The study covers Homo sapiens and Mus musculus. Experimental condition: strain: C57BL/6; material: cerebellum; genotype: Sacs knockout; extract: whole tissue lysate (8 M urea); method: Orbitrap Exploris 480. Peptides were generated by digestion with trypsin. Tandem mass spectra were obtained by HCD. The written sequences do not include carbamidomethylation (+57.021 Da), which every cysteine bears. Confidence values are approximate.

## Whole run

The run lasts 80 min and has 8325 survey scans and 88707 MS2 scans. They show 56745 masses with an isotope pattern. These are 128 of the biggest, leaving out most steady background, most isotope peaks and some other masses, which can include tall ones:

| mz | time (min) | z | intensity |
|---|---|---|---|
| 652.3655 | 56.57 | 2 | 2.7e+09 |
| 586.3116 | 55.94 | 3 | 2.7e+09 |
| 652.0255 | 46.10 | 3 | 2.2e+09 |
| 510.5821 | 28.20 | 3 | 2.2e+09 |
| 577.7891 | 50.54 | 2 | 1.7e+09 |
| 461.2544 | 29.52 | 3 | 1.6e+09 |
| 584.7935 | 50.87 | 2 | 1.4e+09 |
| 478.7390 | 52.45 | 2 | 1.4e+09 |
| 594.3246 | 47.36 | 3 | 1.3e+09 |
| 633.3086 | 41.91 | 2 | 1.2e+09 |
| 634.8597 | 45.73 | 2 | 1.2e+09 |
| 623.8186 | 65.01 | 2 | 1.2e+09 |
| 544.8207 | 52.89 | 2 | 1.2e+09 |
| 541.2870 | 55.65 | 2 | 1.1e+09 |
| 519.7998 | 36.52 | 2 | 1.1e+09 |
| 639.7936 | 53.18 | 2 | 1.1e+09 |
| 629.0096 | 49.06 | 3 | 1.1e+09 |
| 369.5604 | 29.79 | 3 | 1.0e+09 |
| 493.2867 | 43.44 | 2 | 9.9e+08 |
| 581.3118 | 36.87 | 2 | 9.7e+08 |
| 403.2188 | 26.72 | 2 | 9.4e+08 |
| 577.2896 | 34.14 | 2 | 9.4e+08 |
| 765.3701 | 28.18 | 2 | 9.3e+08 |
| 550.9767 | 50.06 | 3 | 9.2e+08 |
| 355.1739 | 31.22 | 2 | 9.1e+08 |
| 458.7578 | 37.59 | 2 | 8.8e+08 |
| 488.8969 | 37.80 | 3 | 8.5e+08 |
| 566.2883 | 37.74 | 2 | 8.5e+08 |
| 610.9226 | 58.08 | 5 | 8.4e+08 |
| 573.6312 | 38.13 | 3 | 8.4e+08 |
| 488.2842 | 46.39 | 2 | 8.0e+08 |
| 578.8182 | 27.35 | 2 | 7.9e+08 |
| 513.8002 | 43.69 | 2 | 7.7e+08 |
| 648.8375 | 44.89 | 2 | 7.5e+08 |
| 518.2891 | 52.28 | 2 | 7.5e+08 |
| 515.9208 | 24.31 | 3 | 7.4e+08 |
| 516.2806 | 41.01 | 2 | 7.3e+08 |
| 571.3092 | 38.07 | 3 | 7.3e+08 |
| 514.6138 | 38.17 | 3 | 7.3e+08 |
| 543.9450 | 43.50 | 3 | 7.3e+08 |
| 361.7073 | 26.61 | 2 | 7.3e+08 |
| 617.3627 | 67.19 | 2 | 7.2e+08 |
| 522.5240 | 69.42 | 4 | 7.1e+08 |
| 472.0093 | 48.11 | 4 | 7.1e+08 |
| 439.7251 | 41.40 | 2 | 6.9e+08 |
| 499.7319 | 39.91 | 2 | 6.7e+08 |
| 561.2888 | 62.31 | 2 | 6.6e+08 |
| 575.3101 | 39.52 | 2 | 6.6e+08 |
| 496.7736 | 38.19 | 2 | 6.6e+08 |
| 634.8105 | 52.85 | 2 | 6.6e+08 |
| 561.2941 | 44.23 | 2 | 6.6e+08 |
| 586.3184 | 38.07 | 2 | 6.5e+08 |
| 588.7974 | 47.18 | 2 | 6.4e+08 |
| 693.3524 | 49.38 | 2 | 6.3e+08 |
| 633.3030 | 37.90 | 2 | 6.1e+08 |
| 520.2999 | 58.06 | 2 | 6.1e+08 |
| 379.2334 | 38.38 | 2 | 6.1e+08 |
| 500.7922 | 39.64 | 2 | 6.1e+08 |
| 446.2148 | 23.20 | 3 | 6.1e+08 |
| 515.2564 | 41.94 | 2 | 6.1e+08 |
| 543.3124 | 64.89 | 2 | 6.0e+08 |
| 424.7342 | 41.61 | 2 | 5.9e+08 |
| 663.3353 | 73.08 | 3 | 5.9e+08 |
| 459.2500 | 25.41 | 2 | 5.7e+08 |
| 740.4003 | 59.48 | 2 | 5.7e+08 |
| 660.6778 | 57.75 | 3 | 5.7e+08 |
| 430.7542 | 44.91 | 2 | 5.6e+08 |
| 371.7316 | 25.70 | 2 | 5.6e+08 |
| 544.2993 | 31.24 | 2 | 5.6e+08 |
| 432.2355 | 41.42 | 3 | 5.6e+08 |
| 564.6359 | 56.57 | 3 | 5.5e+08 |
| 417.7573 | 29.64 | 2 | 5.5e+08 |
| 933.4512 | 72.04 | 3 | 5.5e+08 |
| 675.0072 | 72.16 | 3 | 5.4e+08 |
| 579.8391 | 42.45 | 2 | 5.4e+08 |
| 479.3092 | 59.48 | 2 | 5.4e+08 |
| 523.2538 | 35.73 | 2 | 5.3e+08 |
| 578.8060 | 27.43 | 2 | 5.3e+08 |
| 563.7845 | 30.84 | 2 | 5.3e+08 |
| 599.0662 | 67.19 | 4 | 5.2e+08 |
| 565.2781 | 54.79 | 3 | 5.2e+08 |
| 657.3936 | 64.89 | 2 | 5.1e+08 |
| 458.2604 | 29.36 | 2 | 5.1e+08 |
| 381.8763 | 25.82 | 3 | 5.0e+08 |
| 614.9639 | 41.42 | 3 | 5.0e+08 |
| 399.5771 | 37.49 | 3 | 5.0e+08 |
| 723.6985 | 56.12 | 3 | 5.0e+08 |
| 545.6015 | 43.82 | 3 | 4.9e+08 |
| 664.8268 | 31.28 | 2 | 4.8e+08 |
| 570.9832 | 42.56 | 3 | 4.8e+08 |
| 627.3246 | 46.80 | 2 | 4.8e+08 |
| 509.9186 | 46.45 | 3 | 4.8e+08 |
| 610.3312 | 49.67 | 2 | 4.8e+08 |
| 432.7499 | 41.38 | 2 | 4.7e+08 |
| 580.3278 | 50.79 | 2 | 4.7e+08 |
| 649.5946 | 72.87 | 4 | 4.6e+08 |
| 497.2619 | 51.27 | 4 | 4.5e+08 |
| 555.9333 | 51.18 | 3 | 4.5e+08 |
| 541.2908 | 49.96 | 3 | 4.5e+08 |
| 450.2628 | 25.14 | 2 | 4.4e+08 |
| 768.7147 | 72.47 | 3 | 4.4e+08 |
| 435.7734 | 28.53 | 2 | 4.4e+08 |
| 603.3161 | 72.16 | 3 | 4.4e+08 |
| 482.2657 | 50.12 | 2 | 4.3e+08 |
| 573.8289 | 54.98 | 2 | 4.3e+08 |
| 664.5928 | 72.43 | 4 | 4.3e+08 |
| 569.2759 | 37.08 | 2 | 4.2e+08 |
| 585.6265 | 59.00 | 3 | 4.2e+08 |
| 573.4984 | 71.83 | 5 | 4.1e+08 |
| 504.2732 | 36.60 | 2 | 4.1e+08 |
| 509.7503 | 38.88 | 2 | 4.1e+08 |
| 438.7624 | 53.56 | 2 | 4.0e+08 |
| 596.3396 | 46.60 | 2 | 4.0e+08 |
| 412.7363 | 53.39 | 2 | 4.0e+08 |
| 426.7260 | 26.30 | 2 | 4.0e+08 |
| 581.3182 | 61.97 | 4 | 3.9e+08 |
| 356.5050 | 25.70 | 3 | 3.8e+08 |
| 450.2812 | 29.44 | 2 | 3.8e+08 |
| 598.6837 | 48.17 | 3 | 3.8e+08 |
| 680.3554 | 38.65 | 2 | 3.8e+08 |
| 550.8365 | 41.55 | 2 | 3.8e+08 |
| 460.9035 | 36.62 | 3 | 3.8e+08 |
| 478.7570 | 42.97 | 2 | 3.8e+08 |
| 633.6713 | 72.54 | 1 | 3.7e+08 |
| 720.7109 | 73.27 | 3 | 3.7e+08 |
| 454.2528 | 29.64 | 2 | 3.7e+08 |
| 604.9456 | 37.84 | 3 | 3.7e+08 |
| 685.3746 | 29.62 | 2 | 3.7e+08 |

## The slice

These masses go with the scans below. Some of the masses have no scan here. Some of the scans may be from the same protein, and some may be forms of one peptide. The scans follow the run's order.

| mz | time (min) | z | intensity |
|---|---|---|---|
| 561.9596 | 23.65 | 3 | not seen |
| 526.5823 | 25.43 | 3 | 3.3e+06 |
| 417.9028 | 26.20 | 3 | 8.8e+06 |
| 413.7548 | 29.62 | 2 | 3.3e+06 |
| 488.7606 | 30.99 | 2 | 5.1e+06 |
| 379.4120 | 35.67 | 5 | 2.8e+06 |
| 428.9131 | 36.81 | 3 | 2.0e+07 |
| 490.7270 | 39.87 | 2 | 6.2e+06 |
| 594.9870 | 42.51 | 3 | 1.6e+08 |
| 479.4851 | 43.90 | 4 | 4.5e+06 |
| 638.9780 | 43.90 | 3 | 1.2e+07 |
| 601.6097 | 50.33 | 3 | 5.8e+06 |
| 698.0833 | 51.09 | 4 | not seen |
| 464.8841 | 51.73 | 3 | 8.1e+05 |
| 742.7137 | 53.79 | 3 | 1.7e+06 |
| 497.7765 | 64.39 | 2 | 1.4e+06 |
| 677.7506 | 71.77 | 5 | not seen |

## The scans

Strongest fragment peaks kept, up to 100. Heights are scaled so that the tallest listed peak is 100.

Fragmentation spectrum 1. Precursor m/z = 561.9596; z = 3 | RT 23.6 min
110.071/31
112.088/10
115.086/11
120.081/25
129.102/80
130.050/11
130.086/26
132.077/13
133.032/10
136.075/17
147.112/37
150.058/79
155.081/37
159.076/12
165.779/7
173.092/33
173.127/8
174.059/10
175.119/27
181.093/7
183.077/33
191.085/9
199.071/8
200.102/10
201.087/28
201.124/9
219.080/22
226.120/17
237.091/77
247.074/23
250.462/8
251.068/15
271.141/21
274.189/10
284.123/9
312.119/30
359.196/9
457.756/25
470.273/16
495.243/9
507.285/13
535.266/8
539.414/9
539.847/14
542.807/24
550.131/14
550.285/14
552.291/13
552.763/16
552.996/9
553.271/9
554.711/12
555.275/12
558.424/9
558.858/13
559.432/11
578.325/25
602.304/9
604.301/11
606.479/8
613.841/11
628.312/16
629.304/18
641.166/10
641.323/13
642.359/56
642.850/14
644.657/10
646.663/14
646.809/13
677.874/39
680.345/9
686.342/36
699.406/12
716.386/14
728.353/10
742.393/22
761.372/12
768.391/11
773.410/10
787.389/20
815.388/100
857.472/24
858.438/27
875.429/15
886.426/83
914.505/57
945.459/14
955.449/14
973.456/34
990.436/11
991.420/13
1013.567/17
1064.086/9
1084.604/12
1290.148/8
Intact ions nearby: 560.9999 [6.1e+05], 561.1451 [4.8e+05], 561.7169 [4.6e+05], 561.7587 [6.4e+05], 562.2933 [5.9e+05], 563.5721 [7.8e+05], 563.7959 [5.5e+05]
Peaks accounted for:
147.112  y1
857.472  y7
914.505  y8
457.756  y8++
1013.567  y9
507.285  y9++
1084.604  y10
542.807  y10++
578.325  y11++
613.841  y12++
642.359  y13++
677.874  y14++
742.393  y15++
201.087  b2
129.102  y1-H2O
130.086  y1-NH3
183.077  b2-H2O
312.119  b3-H2O
173.092  a2
200.102  internal AGA
271.141  internal AGAA
112.088  imm. R-NH3
Candidate peptides:
1) EAEAGAAAVGPSREQLK (confidence 99%)
Source protein: Vacuolar protein sorting-associated protein 18 homolog (Vps18, Q8R307)

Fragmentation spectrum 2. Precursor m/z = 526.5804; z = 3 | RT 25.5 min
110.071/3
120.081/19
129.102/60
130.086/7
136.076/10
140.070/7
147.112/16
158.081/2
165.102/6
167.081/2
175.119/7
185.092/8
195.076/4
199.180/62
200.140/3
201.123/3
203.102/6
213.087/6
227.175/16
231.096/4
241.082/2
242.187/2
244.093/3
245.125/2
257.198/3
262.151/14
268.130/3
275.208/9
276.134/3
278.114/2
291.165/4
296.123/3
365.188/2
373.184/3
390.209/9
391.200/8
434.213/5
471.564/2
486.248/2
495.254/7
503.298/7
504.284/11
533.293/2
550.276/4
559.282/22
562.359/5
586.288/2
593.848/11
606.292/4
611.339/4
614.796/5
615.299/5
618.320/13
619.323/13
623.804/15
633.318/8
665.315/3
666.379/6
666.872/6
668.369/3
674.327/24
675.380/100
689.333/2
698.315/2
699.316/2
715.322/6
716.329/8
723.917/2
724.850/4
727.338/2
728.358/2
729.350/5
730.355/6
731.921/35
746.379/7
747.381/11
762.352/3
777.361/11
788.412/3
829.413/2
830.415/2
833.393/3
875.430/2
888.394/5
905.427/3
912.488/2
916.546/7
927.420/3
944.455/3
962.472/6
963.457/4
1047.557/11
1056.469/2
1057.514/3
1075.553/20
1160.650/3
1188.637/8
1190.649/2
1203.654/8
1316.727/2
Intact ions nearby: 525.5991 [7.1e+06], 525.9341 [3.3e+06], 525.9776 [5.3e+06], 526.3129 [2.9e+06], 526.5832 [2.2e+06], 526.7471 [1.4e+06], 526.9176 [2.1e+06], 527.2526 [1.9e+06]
Peaks accounted for:
175.119  y1
262.151  y2
504.284  y4
633.318  y5
762.352  y6
833.393  y7
495.254  y8++
559.282  y9++
623.804  y10++
674.327  y11++
724.850  y12++
231.096  b2
245.125  y2-NH3
373.184  y3-H2O
615.299  y5-H2O
486.248  y8-H2O++
550.276  y9-H2O++
614.796  y10-H2O++
665.315  y11-H2O++
716.329  y12-NH3++
213.087  b2-H2O
727.338  b6-H2O
927.420  b8-H2O
1056.469  b9-H2O
203.102  a2
Candidate peptides:
1) ETTEQRAEELESR (confidence 90%)
Source protein: Liprin-alpha-3 (Ppfia3, P60469)
Likely interfering peptide: AKEEQELQDIQSR, charge 3, m/z 525.26; its peaks: b2 200.140, y3 390.209, y5 618.320, b6 715.322, y6 746.379

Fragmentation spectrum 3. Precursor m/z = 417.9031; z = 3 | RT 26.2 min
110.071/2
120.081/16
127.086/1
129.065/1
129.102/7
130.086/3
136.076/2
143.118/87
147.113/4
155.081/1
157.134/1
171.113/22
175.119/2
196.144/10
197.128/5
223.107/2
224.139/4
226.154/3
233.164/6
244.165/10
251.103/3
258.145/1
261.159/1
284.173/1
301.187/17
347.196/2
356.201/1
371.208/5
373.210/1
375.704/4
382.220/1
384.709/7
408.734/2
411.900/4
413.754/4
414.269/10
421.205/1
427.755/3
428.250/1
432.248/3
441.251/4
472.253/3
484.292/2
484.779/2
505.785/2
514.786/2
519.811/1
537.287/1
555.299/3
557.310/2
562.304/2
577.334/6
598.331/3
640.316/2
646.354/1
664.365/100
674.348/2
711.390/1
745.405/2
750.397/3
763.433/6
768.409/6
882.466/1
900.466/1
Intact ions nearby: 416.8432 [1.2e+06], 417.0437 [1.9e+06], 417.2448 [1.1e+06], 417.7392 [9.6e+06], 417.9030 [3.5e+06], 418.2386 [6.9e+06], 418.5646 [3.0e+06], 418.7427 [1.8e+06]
Peaks accounted for: none made
Candidate peptides: unidentified

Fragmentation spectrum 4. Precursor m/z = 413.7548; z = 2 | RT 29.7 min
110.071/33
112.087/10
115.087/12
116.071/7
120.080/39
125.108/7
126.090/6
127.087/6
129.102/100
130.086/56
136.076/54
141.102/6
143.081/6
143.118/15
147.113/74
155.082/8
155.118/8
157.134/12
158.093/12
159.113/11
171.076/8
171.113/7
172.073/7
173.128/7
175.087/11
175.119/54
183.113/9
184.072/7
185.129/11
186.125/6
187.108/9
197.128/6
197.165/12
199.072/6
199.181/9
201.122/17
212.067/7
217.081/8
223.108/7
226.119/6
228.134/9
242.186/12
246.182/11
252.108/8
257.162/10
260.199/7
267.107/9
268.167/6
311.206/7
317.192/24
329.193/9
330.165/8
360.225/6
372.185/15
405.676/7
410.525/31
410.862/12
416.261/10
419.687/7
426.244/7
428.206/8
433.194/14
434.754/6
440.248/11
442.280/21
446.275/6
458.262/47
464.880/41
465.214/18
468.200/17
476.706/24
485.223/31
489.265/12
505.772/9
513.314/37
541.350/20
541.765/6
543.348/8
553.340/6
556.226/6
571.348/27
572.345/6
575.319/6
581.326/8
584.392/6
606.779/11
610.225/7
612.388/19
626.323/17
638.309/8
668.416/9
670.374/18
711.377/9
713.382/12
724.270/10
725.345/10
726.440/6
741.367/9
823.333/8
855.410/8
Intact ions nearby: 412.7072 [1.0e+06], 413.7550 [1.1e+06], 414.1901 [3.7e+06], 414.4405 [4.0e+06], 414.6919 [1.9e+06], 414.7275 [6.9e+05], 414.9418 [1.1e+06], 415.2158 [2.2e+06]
Peaks accounted for: none made
Candidate peptides: no reliable match

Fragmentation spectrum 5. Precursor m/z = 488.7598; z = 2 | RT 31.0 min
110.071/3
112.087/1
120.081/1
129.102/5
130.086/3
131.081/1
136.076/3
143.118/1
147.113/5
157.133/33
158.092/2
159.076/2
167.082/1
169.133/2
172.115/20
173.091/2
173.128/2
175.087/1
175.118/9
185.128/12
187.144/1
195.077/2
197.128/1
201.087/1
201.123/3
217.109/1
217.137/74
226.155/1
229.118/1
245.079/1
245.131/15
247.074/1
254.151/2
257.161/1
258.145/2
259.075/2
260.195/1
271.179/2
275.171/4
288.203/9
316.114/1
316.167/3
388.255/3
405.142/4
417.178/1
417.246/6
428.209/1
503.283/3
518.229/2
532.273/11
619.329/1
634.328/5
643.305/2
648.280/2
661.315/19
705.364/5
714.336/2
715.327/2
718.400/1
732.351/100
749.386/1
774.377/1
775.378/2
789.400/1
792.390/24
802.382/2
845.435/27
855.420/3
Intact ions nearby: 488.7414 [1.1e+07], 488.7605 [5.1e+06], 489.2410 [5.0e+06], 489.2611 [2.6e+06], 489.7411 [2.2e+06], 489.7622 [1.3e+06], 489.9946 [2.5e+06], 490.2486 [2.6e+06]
Peaks accounted for:
147.113  y1
275.171  y2
388.255  y3
503.283  y4
634.328  y5
705.364  y6
792.390  y7
185.128  b2
129.102  y1-H2O
130.086  y1-NH3
257.161  y2-H2O
258.145  y2-NH3
774.377  y7-H2O
254.151  b3-H2O
157.133  a2
405.142  internal SAMD
Candidate peptides:
1) ALSAMDLQK (confidence 99%)
Source protein: Charged multivesicular body protein 1a (Chmp1a, Q921W0)
Likely interfering peptide: MLAEDELR, charge 2, m/z 488.74; its peaks: y1 175.118, b2 245.131, y2 288.203, b3 316.167, y3 417.246, y4 532.273, y5 661.315, y6 732.351, y7 845.435

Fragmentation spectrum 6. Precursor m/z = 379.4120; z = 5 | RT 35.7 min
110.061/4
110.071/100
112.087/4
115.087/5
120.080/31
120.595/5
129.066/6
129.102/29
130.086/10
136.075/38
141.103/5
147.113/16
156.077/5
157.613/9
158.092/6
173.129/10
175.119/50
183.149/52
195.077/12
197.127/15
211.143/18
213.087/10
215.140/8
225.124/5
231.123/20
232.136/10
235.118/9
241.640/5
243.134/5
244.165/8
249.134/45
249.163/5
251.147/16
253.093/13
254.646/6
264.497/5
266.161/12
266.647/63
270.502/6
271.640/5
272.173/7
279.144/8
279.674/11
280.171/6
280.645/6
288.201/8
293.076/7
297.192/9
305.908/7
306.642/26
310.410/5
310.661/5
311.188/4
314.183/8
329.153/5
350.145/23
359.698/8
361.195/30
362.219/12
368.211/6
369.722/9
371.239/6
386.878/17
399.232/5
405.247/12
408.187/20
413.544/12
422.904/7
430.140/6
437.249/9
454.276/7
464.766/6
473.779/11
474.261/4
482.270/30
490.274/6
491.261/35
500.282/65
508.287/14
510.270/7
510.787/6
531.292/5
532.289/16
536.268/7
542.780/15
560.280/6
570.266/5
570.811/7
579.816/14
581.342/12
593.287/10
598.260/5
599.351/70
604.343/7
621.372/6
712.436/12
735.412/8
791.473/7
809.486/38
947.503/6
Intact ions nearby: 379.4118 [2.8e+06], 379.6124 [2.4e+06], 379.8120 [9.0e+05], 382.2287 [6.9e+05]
Peaks accounted for:
175.119  y1
288.201  y2
371.239  y3
500.282  y4
599.351  y5
712.436  y6
809.486  y7
405.247  y7++
473.779  y8++
531.292  y9++
579.816  y10++
386.878  y10+++
266.161  b2
508.287  b4
254.646  b4++
621.372  b5
311.188  b5++
735.412  b6
368.211  b6++
947.503  b8
542.780  b9++
158.092  y1-NH3
482.270  y4-H2O
241.640  y4-H2O++
581.342  y5-H2O
791.473  y7-H2O
464.766  y8-H2O++
570.811  y10-H2O++
249.134  b2-NH3
362.219  b3-NH3
490.274  b4-H2O
491.261  b4-NH3
604.343  b5-NH3
359.698  b6-NH3++
183.149  internal PI-CO
197.127  internal T(-h2o)L
211.143  internal PI
213.087  internal PD
215.140  internal LE-CO
225.124  internal LE-H2O
235.118  internal HP
243.134  internal LE
253.093  internal DH
350.145  internal PDH
560.280  internal PDHPI
110.071  imm. H
112.087  imm. R-NH3
Candidate peptides:
1) KHLEINPDHPIVET(-h2o)LR (confidence 80%)
2) KHLEINPDHPIVE(-h2o)TLR (confidence 5%)
Same sequence; the site is what is uncertain.
Source protein: Heat shock protein HSP 90-beta (Hsp90ab1, P11499)

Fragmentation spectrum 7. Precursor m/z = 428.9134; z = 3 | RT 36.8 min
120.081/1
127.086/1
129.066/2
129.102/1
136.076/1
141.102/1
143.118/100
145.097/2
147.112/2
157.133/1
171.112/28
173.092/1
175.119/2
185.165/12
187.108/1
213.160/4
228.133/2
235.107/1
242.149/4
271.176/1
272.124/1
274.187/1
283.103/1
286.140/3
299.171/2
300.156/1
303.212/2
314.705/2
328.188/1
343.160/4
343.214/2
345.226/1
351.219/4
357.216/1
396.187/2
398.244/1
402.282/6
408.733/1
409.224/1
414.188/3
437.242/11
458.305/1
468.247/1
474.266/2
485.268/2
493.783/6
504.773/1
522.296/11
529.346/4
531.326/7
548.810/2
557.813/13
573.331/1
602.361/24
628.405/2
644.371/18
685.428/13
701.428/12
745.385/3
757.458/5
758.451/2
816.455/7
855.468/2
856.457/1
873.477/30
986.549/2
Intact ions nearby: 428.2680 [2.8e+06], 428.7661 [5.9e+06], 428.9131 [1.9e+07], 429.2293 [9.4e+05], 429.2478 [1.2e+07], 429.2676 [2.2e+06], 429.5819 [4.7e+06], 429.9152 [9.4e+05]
Peaks accounted for:
147.112  y1
303.212  y2
402.282  y3
531.326  y4
602.361  y5
701.428  y6
351.219  y6++
816.455  y7
408.733  y7++
873.477  y8
437.242  y8++
493.783  y9++
522.296  y10++
557.813  y11++
171.112  b2
242.149  b3
299.171  b4
129.102  y1-H2O
855.468  y8-H2O
856.457  y8-NH3
485.268  y9-NH3++
548.810  y11-H2O++
143.118  a2
271.176  a4
129.066  internal AG
228.133  internal GLG
272.124  internal GDV
286.140  internal LGD
300.156  internal VAE
343.160  internal GLGD
Candidate peptides:
1) GLAGLGDVAEVRK (confidence 50%)
2) GIAGLGDVAEVRK (confidence 50%)
The sequence fits with Ile and with Leu.
Source protein: Glycogen phosphorylase, brain form (Pygb, Q8CI94)

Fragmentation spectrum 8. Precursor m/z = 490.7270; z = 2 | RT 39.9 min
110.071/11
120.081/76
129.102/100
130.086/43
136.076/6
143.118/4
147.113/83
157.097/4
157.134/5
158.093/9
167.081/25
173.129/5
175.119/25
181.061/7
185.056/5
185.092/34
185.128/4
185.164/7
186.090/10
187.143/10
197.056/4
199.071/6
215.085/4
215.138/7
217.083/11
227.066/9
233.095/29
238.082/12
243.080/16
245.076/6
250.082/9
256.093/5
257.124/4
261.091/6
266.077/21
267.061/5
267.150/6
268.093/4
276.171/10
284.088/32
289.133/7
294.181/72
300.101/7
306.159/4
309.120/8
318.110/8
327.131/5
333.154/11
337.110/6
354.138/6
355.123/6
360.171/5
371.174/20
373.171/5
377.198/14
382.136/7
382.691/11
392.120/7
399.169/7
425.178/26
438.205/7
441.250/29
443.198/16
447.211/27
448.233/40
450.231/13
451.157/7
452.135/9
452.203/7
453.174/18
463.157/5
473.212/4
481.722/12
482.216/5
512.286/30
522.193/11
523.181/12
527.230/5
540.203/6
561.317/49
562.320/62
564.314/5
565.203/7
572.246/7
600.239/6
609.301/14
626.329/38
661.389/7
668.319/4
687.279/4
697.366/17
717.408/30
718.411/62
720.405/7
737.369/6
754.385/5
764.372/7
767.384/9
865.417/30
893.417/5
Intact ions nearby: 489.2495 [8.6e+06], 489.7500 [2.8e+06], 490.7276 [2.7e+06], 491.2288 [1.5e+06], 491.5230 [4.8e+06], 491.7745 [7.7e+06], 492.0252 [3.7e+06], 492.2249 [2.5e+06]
Peaks accounted for:
147.113  y1
294.181  y2
441.250  y3
512.286  y4
626.329  y5
697.366  y6
754.385  y7
227.066  b2
284.088  b3
355.123  b4
540.203  b6
687.279  b7
129.102  y1-H2O
130.086  y1-NH3
276.171  y2-H2O
609.301  y5-NH3
865.417  y8-H2O
266.077  b3-H2O
337.110  b4-H2O
451.157  b5-H2O
522.193  b6-H2O
523.181  b6-NH3
199.071  a2
256.093  a3
327.131  a4
481.722  parent-H2O++
482.216  parent-NH3++
257.124  internal ANA
333.154  internal NAF
120.081  imm. F
Candidate peptides:
1) D(-h2o)EGANAFFK (confidence 45%)
2) DE(-h2o)GANAFFK (confidence 45%)
Same sequence; the site is what is uncertain.
Source protein: ADP/ATP translocase 1 (Slc25a4, P48962)

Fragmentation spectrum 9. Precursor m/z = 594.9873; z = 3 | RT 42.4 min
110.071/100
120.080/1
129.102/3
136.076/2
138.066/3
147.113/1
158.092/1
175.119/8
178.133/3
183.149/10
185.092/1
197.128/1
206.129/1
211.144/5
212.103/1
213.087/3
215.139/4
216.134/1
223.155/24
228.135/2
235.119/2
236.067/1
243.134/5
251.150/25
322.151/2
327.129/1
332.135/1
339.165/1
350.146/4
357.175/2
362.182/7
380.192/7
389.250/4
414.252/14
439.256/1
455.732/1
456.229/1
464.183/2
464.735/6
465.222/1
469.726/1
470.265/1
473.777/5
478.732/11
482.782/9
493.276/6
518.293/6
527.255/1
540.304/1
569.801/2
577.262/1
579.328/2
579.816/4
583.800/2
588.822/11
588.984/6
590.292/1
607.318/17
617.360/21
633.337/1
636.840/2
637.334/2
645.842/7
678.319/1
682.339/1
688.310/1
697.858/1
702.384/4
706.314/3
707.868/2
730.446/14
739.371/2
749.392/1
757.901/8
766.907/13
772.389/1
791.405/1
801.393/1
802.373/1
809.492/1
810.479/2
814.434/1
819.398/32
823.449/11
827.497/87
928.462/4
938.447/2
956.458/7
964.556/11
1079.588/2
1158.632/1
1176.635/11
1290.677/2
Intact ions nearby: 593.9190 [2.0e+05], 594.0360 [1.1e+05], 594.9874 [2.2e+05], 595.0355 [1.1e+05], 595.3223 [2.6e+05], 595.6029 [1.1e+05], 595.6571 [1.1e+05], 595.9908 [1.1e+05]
Peaks accounted for:
175.119  y1
389.250  y3
518.293  y4
617.360  y5
730.446  y6
827.497  y7
414.252  y7++
964.556  y8
482.782  y8++
1079.588  y9
1176.635  y10
588.822  y10++
1290.677  y11
645.842  y11++
702.384  y12++
766.907  y13++
823.449  y14++
251.150  b2
380.192  b3
493.276  b4
607.318  b5
819.398  b7
956.458  b8
478.732  b8++
527.255  b9++
583.800  b10++
633.337  b11++
697.858  b12++
158.092  y1-NH3
809.492  y7-H2O
810.479  y7-NH3
473.777  y8-H2O++
1158.632  y10-H2O
579.816  y10-H2O++
636.840  y11-H2O++
637.334  y11-NH3++
757.901  y13-H2O++
362.182  b3-H2O
590.292  b5-NH3
801.393  b7-H2O
802.373  b7-NH3
938.447  b8-H2O
469.726  b8-H2O++
739.371  b13-H2O++
223.155  a2
579.328  a5
791.405  a7
928.462  a8
588.984  parent-H2O+++
183.149  internal PI-CO
185.092  internal PD-CO
197.128  internal TL-H2O
211.144  internal PI
212.103  internal NP
213.087  internal PD
215.139  internal TL
228.135  internal IN
235.119  internal HP
243.134  internal LE
327.129  internal NPD
339.165  internal EIN-H2O
350.146  internal PDH
357.175  internal EIN
439.256  internal PIVE
540.304  internal PIVET
110.071  imm. H
Candidate peptides:
1) HLEINPDHPIVETLR (confidence 99%)
Source protein: Heat shock protein HSP 90-beta (Hsp90ab1, P11499)

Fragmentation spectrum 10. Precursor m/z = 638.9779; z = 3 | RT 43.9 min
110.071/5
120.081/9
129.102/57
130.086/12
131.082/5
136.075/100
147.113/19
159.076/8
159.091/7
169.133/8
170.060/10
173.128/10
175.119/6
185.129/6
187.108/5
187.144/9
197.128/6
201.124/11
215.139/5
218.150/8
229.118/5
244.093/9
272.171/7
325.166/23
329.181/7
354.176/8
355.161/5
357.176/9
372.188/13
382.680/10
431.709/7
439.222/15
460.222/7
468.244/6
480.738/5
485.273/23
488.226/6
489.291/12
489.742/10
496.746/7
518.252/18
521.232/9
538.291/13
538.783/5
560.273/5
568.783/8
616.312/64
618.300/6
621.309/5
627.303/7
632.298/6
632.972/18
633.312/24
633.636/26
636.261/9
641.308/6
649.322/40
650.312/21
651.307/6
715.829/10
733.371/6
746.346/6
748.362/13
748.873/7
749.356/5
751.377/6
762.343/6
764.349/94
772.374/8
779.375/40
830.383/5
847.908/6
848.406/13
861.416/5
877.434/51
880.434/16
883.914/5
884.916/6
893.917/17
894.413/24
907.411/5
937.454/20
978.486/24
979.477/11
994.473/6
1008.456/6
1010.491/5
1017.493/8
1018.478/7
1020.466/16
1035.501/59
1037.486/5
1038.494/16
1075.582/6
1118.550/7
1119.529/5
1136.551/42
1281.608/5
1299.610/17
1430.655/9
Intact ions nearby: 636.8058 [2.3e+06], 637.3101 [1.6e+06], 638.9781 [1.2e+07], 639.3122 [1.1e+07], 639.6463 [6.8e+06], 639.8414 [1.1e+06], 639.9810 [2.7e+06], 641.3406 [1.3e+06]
Peaks accounted for:
147.113  y1
489.291  y3
649.322  y4
325.166  y4++
764.349  y5
382.680  y5++
877.434  y6
439.222  y6++
978.486  y7
489.742  y7++
1035.501  y8
518.252  y8++
1136.551  y9
568.783  y9++
1299.610  y10
650.312  y10++
1430.655  y11
715.829  y11++
772.374  y12++
893.917  y15++
372.188  b4
485.273  b5
616.312  b6
779.375  b7
880.434  b8
937.454  b9
1038.494  b10
884.916  b15++
129.102  y1-H2O
130.086  y1-NH3
632.298  y4-NH3
746.346  y5-H2O
480.738  y7-H2O++
1017.493  y8-H2O
1018.478  y8-NH3
1118.550  y9-H2O
1119.529  y9-NH3
560.273  y9-NH3++
1281.608  y10-H2O
641.308  y10-H2O++
120.081  b3-H2O++
354.176  b4-H2O
355.161  b4-NH3
468.244  b5-NH3
762.343  b7-NH3
431.709  b8-H2O++
460.222  b9-H2O++
751.377  a7
1010.491  a10
632.972  parent-H2O+++
633.312  parent-NH3+++
131.082  internal TG-CO
159.076  internal TG
187.144  internal TL-CO
197.128  internal TL-H2O
201.124  internal DI-CO
215.139  internal TL
229.118  internal DI
244.093  internal GAD
357.176  internal GADI
136.075  imm. Y
159.091  imm. W
894.413  y15++ M+1
Candidate peptides:
1) KGADIMYTGTLDCWRK (confidence 99%)
Source protein: ADP/ATP translocase 1 (Slc25a4, P48962)

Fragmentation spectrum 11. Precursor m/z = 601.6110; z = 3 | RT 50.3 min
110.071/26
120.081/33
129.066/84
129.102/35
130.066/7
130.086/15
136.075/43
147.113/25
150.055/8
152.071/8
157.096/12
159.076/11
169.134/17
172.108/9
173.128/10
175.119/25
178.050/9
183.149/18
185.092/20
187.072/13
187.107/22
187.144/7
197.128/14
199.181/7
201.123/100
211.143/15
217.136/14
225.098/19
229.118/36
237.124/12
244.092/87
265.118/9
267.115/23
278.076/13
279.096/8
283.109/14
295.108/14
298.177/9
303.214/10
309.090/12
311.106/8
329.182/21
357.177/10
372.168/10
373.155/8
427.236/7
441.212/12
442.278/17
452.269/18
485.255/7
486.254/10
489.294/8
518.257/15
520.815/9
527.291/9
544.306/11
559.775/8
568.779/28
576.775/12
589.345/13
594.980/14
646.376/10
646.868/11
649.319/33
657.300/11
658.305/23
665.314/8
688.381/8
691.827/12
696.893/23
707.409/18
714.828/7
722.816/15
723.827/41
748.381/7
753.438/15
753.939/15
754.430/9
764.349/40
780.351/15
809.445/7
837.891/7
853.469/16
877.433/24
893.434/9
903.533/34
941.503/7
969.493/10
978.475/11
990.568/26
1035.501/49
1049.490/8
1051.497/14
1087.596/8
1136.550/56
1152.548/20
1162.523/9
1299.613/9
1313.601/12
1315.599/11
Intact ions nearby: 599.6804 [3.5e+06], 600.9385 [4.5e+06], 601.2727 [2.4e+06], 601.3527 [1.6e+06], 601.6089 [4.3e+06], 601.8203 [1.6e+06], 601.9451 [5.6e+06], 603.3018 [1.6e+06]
Relative to scan 10, this peptide measures about 112.10 Da lighter. Shared peaks include that scan's y5, y6, y7, y8, y8++, y9, y9++ and y10.
Peaks accounted for:
147.113  y1
303.214  y2
489.294  y3
649.319  y4
764.349  y5
877.433  y6
978.475  y7
1035.501  y8
518.257  y8++
1136.550  y9
568.779  y9++
1299.613  y10
723.827  y11++
837.891  y13++
129.066  b2
244.092  b3
357.177  b4
129.102  y1-H2O
130.086  y1-NH3
559.775  y9-H2O++
691.827  y11-CH4SO++
714.828  y11-H2O++
329.182  a4
136.075  imm. Y
Candidate peptides:
1) GADIM(ox)YTGTLDCWRK (confidence 99%)
Source protein: ADP/ATP translocase 1 (Slc25a4, P48962)

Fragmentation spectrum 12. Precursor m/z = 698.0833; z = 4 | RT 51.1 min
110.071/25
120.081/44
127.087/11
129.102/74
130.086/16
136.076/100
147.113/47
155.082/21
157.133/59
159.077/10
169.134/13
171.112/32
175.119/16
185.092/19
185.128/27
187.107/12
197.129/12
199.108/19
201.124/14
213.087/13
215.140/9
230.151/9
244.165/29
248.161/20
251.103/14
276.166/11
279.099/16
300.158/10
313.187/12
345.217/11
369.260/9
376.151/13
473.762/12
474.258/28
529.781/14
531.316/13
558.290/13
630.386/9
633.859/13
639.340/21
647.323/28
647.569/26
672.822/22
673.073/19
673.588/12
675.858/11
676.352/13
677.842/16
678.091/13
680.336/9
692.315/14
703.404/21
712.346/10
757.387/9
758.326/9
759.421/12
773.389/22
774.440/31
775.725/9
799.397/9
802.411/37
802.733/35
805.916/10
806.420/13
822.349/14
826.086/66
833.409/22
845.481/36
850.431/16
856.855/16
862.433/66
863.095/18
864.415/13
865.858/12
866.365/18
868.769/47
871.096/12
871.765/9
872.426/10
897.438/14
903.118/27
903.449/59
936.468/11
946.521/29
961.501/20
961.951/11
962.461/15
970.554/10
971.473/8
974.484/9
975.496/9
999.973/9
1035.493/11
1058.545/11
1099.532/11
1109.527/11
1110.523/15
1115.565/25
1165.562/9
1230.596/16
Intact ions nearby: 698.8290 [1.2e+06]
Peaks accounted for:
147.113  y1
248.161  y2
474.258  y4
703.404  y6
774.440  y7
845.481  y8
946.521  y9
473.762  y9++
1110.523  y19++
864.415  y23+++
672.822  y24++++
199.108  b2
300.158  b3
692.315  b12++
822.349  b14++
865.858  b15++
129.102  y1-H2O
130.086  y1-NH3
230.151  y2-H2O
856.855  b15-H2O++
171.112  a2
110.071  imm. H
673.073  y24++++ M+1
866.365  b15++ M+1
Candidate peptides:
1) TPTGNVWMTHEEMESLTAATKPETK (confidence 99%)
Source protein: Liprin-alpha-3 (Ppfia3, P60469)

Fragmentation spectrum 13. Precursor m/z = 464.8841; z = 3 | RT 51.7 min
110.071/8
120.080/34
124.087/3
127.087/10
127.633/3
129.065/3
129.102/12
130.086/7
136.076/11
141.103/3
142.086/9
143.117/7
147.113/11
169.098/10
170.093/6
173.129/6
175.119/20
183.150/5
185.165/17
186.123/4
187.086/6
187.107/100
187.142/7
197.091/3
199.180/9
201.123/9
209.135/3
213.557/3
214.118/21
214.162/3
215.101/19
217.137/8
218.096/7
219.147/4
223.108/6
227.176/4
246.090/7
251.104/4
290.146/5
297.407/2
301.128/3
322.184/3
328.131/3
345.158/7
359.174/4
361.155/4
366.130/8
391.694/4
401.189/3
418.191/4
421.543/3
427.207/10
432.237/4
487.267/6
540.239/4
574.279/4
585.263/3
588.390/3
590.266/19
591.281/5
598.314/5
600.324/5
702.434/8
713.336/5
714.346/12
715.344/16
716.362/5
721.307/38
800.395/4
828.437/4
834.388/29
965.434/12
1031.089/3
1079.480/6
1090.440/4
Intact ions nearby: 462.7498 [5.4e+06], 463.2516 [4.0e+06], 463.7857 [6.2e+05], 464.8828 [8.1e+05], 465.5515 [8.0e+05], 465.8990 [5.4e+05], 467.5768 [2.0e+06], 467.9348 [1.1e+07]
Peaks accounted for:
175.119  y1
290.146  y2
427.207  y3
590.266  y4
721.307  y5
361.155  y5++
834.388  y6
965.434  y7
1079.480  y8
540.239  y8++
215.101  b2
197.091  b2-H2O
187.107  a2
186.123  internal VN-CO
214.118  internal VN
218.096  internal NM-CO
246.090  internal NM
301.128  internal YH
345.158  internal VNM
359.174  internal NML
110.071  imm. H
136.076  imm. Y
Candidate peptides:
1) DVVNMLMYHDR (confidence 99%)
Source protein: Glycogen phosphorylase, brain form (Pygb, Q8CI94)

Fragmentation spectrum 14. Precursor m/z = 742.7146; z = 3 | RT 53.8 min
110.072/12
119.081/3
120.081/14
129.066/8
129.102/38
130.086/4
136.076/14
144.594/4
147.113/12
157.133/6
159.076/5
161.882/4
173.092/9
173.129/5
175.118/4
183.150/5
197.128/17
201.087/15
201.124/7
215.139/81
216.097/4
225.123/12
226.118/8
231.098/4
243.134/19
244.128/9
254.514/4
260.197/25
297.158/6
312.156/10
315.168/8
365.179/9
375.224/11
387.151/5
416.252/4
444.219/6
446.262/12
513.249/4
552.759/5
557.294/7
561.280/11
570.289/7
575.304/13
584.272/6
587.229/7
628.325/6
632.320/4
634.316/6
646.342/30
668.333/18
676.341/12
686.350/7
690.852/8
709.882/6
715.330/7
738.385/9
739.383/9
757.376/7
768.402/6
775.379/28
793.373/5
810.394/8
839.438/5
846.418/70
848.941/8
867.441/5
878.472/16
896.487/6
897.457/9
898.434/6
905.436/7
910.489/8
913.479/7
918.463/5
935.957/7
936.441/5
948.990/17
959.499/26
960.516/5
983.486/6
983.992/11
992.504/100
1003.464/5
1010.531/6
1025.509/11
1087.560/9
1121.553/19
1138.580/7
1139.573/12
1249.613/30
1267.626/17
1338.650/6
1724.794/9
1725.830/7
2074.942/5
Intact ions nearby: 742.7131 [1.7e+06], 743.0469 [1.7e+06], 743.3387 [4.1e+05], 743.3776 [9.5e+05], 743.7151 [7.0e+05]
Peaks accounted for:
147.113  y1
646.342  y5
846.418  y7
959.499  y8
1087.560  y9
983.486  b8
1139.573  b9
570.289  b9++
1267.626  b10
634.316  b10++
690.852  b11++
129.102  y1-H2O
130.086  y1-NH3
628.325  y5-H2O
1121.553  b9-H2O
561.280  b9-H2O++
1249.613  b10-H2O
110.072  imm. H
120.081  imm. F
Candidate peptides:
1) HGNFEERLRQLEAQLEEK (confidence 85%)
2) HGNFEERLRQLAEQLEEK (confidence 5%)
The peaks leave doubt about the order of one residue pair.
Source protein: Liprin-alpha-3 (Ppfia3, P60469)

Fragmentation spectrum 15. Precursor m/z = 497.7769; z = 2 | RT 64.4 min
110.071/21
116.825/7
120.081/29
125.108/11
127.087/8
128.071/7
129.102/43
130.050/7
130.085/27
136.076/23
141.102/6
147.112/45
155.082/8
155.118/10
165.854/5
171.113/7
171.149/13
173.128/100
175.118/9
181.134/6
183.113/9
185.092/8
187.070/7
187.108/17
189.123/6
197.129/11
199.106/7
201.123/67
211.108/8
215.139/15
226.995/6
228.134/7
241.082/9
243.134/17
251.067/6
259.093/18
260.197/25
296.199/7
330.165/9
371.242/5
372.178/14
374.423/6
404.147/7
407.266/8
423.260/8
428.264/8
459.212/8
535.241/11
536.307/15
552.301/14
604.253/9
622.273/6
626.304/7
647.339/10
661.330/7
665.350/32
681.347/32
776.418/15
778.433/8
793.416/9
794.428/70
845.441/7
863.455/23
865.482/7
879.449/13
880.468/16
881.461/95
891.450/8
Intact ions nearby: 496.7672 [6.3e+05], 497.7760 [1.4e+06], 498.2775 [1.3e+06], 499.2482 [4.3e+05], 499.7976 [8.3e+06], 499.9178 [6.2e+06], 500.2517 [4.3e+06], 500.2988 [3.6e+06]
Peaks accounted for: none made
Candidate peptides: no reliable match

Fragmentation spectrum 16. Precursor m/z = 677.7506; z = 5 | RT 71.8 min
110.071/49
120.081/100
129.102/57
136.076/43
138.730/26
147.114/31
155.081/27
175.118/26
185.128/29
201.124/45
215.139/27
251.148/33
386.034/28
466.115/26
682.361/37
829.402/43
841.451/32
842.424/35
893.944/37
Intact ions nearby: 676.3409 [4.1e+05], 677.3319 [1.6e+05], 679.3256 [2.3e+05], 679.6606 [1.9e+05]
Peaks accounted for: none made
Candidate peptides: unassigned

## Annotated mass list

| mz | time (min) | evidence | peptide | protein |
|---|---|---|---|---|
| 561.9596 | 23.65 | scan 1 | EAEAGAAAVGPSREQLK | Vps18 |
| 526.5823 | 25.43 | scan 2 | ETTEQRAEELESR | Ppfia3 |
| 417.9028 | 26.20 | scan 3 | not assigned | - |
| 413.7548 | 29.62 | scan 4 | not assigned | - |
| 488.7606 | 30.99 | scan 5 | ALSAMDLQK | Chmp1a |
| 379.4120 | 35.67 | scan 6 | KHLEINPDHPIVET(-h2o)LR (site uncertain) | Hsp90ab1 |
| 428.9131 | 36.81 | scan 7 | GLAGLGDVAEVRK (I or L uncertain) | Pygb |
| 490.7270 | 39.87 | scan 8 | D(-h2o)EGANAFFK (site uncertain) | Slc25a4 |
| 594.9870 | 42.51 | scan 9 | HLEINPDHPIVETLR | Hsp90ab1 |
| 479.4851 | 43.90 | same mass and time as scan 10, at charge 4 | KGADIMYTGTLDCWRK | Slc25a4 |
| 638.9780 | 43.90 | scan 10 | KGADIMYTGTLDCWRK | Slc25a4 |
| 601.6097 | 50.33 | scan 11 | GADIM(ox)YTGTLDCWRK | Slc25a4 |
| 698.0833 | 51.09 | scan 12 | TPTGNVWMTHEEMESLTAATKPETK | Ppfia3 |
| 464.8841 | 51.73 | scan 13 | DVVNMLMYHDR | Pygb |
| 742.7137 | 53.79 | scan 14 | HGNFEERLRQLEAQLEEK | Ppfia3 |
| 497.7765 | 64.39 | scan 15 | not assigned | - |
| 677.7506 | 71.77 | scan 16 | not assigned | - |

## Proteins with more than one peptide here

- Scans 2, 12 and 14: 3 peptides of Liprin-alpha-3 (Ppfia3, P60469). These scans cover residues 392-409, 625-637 and 915-939 of its 1194 residues.
- Scans 6 and 9: 2 peptides of Heat shock protein HSP 90-beta (Hsp90ab1, P11499). These scans cover residues 624-639 of its 724 residues.
- Scans 7 and 13: 2 peptides of Glycogen phosphorylase, brain form (Pygb, Q8CI94). These scans cover residues 18-30 and 761-771 of its 843 residues.
- Scans 8, 10 and 11: 3 peptides of ADP/ATP translocase 1 (Slc25a4, P48962). These scans cover residues 245-260 and 264-272 of its 298 residues.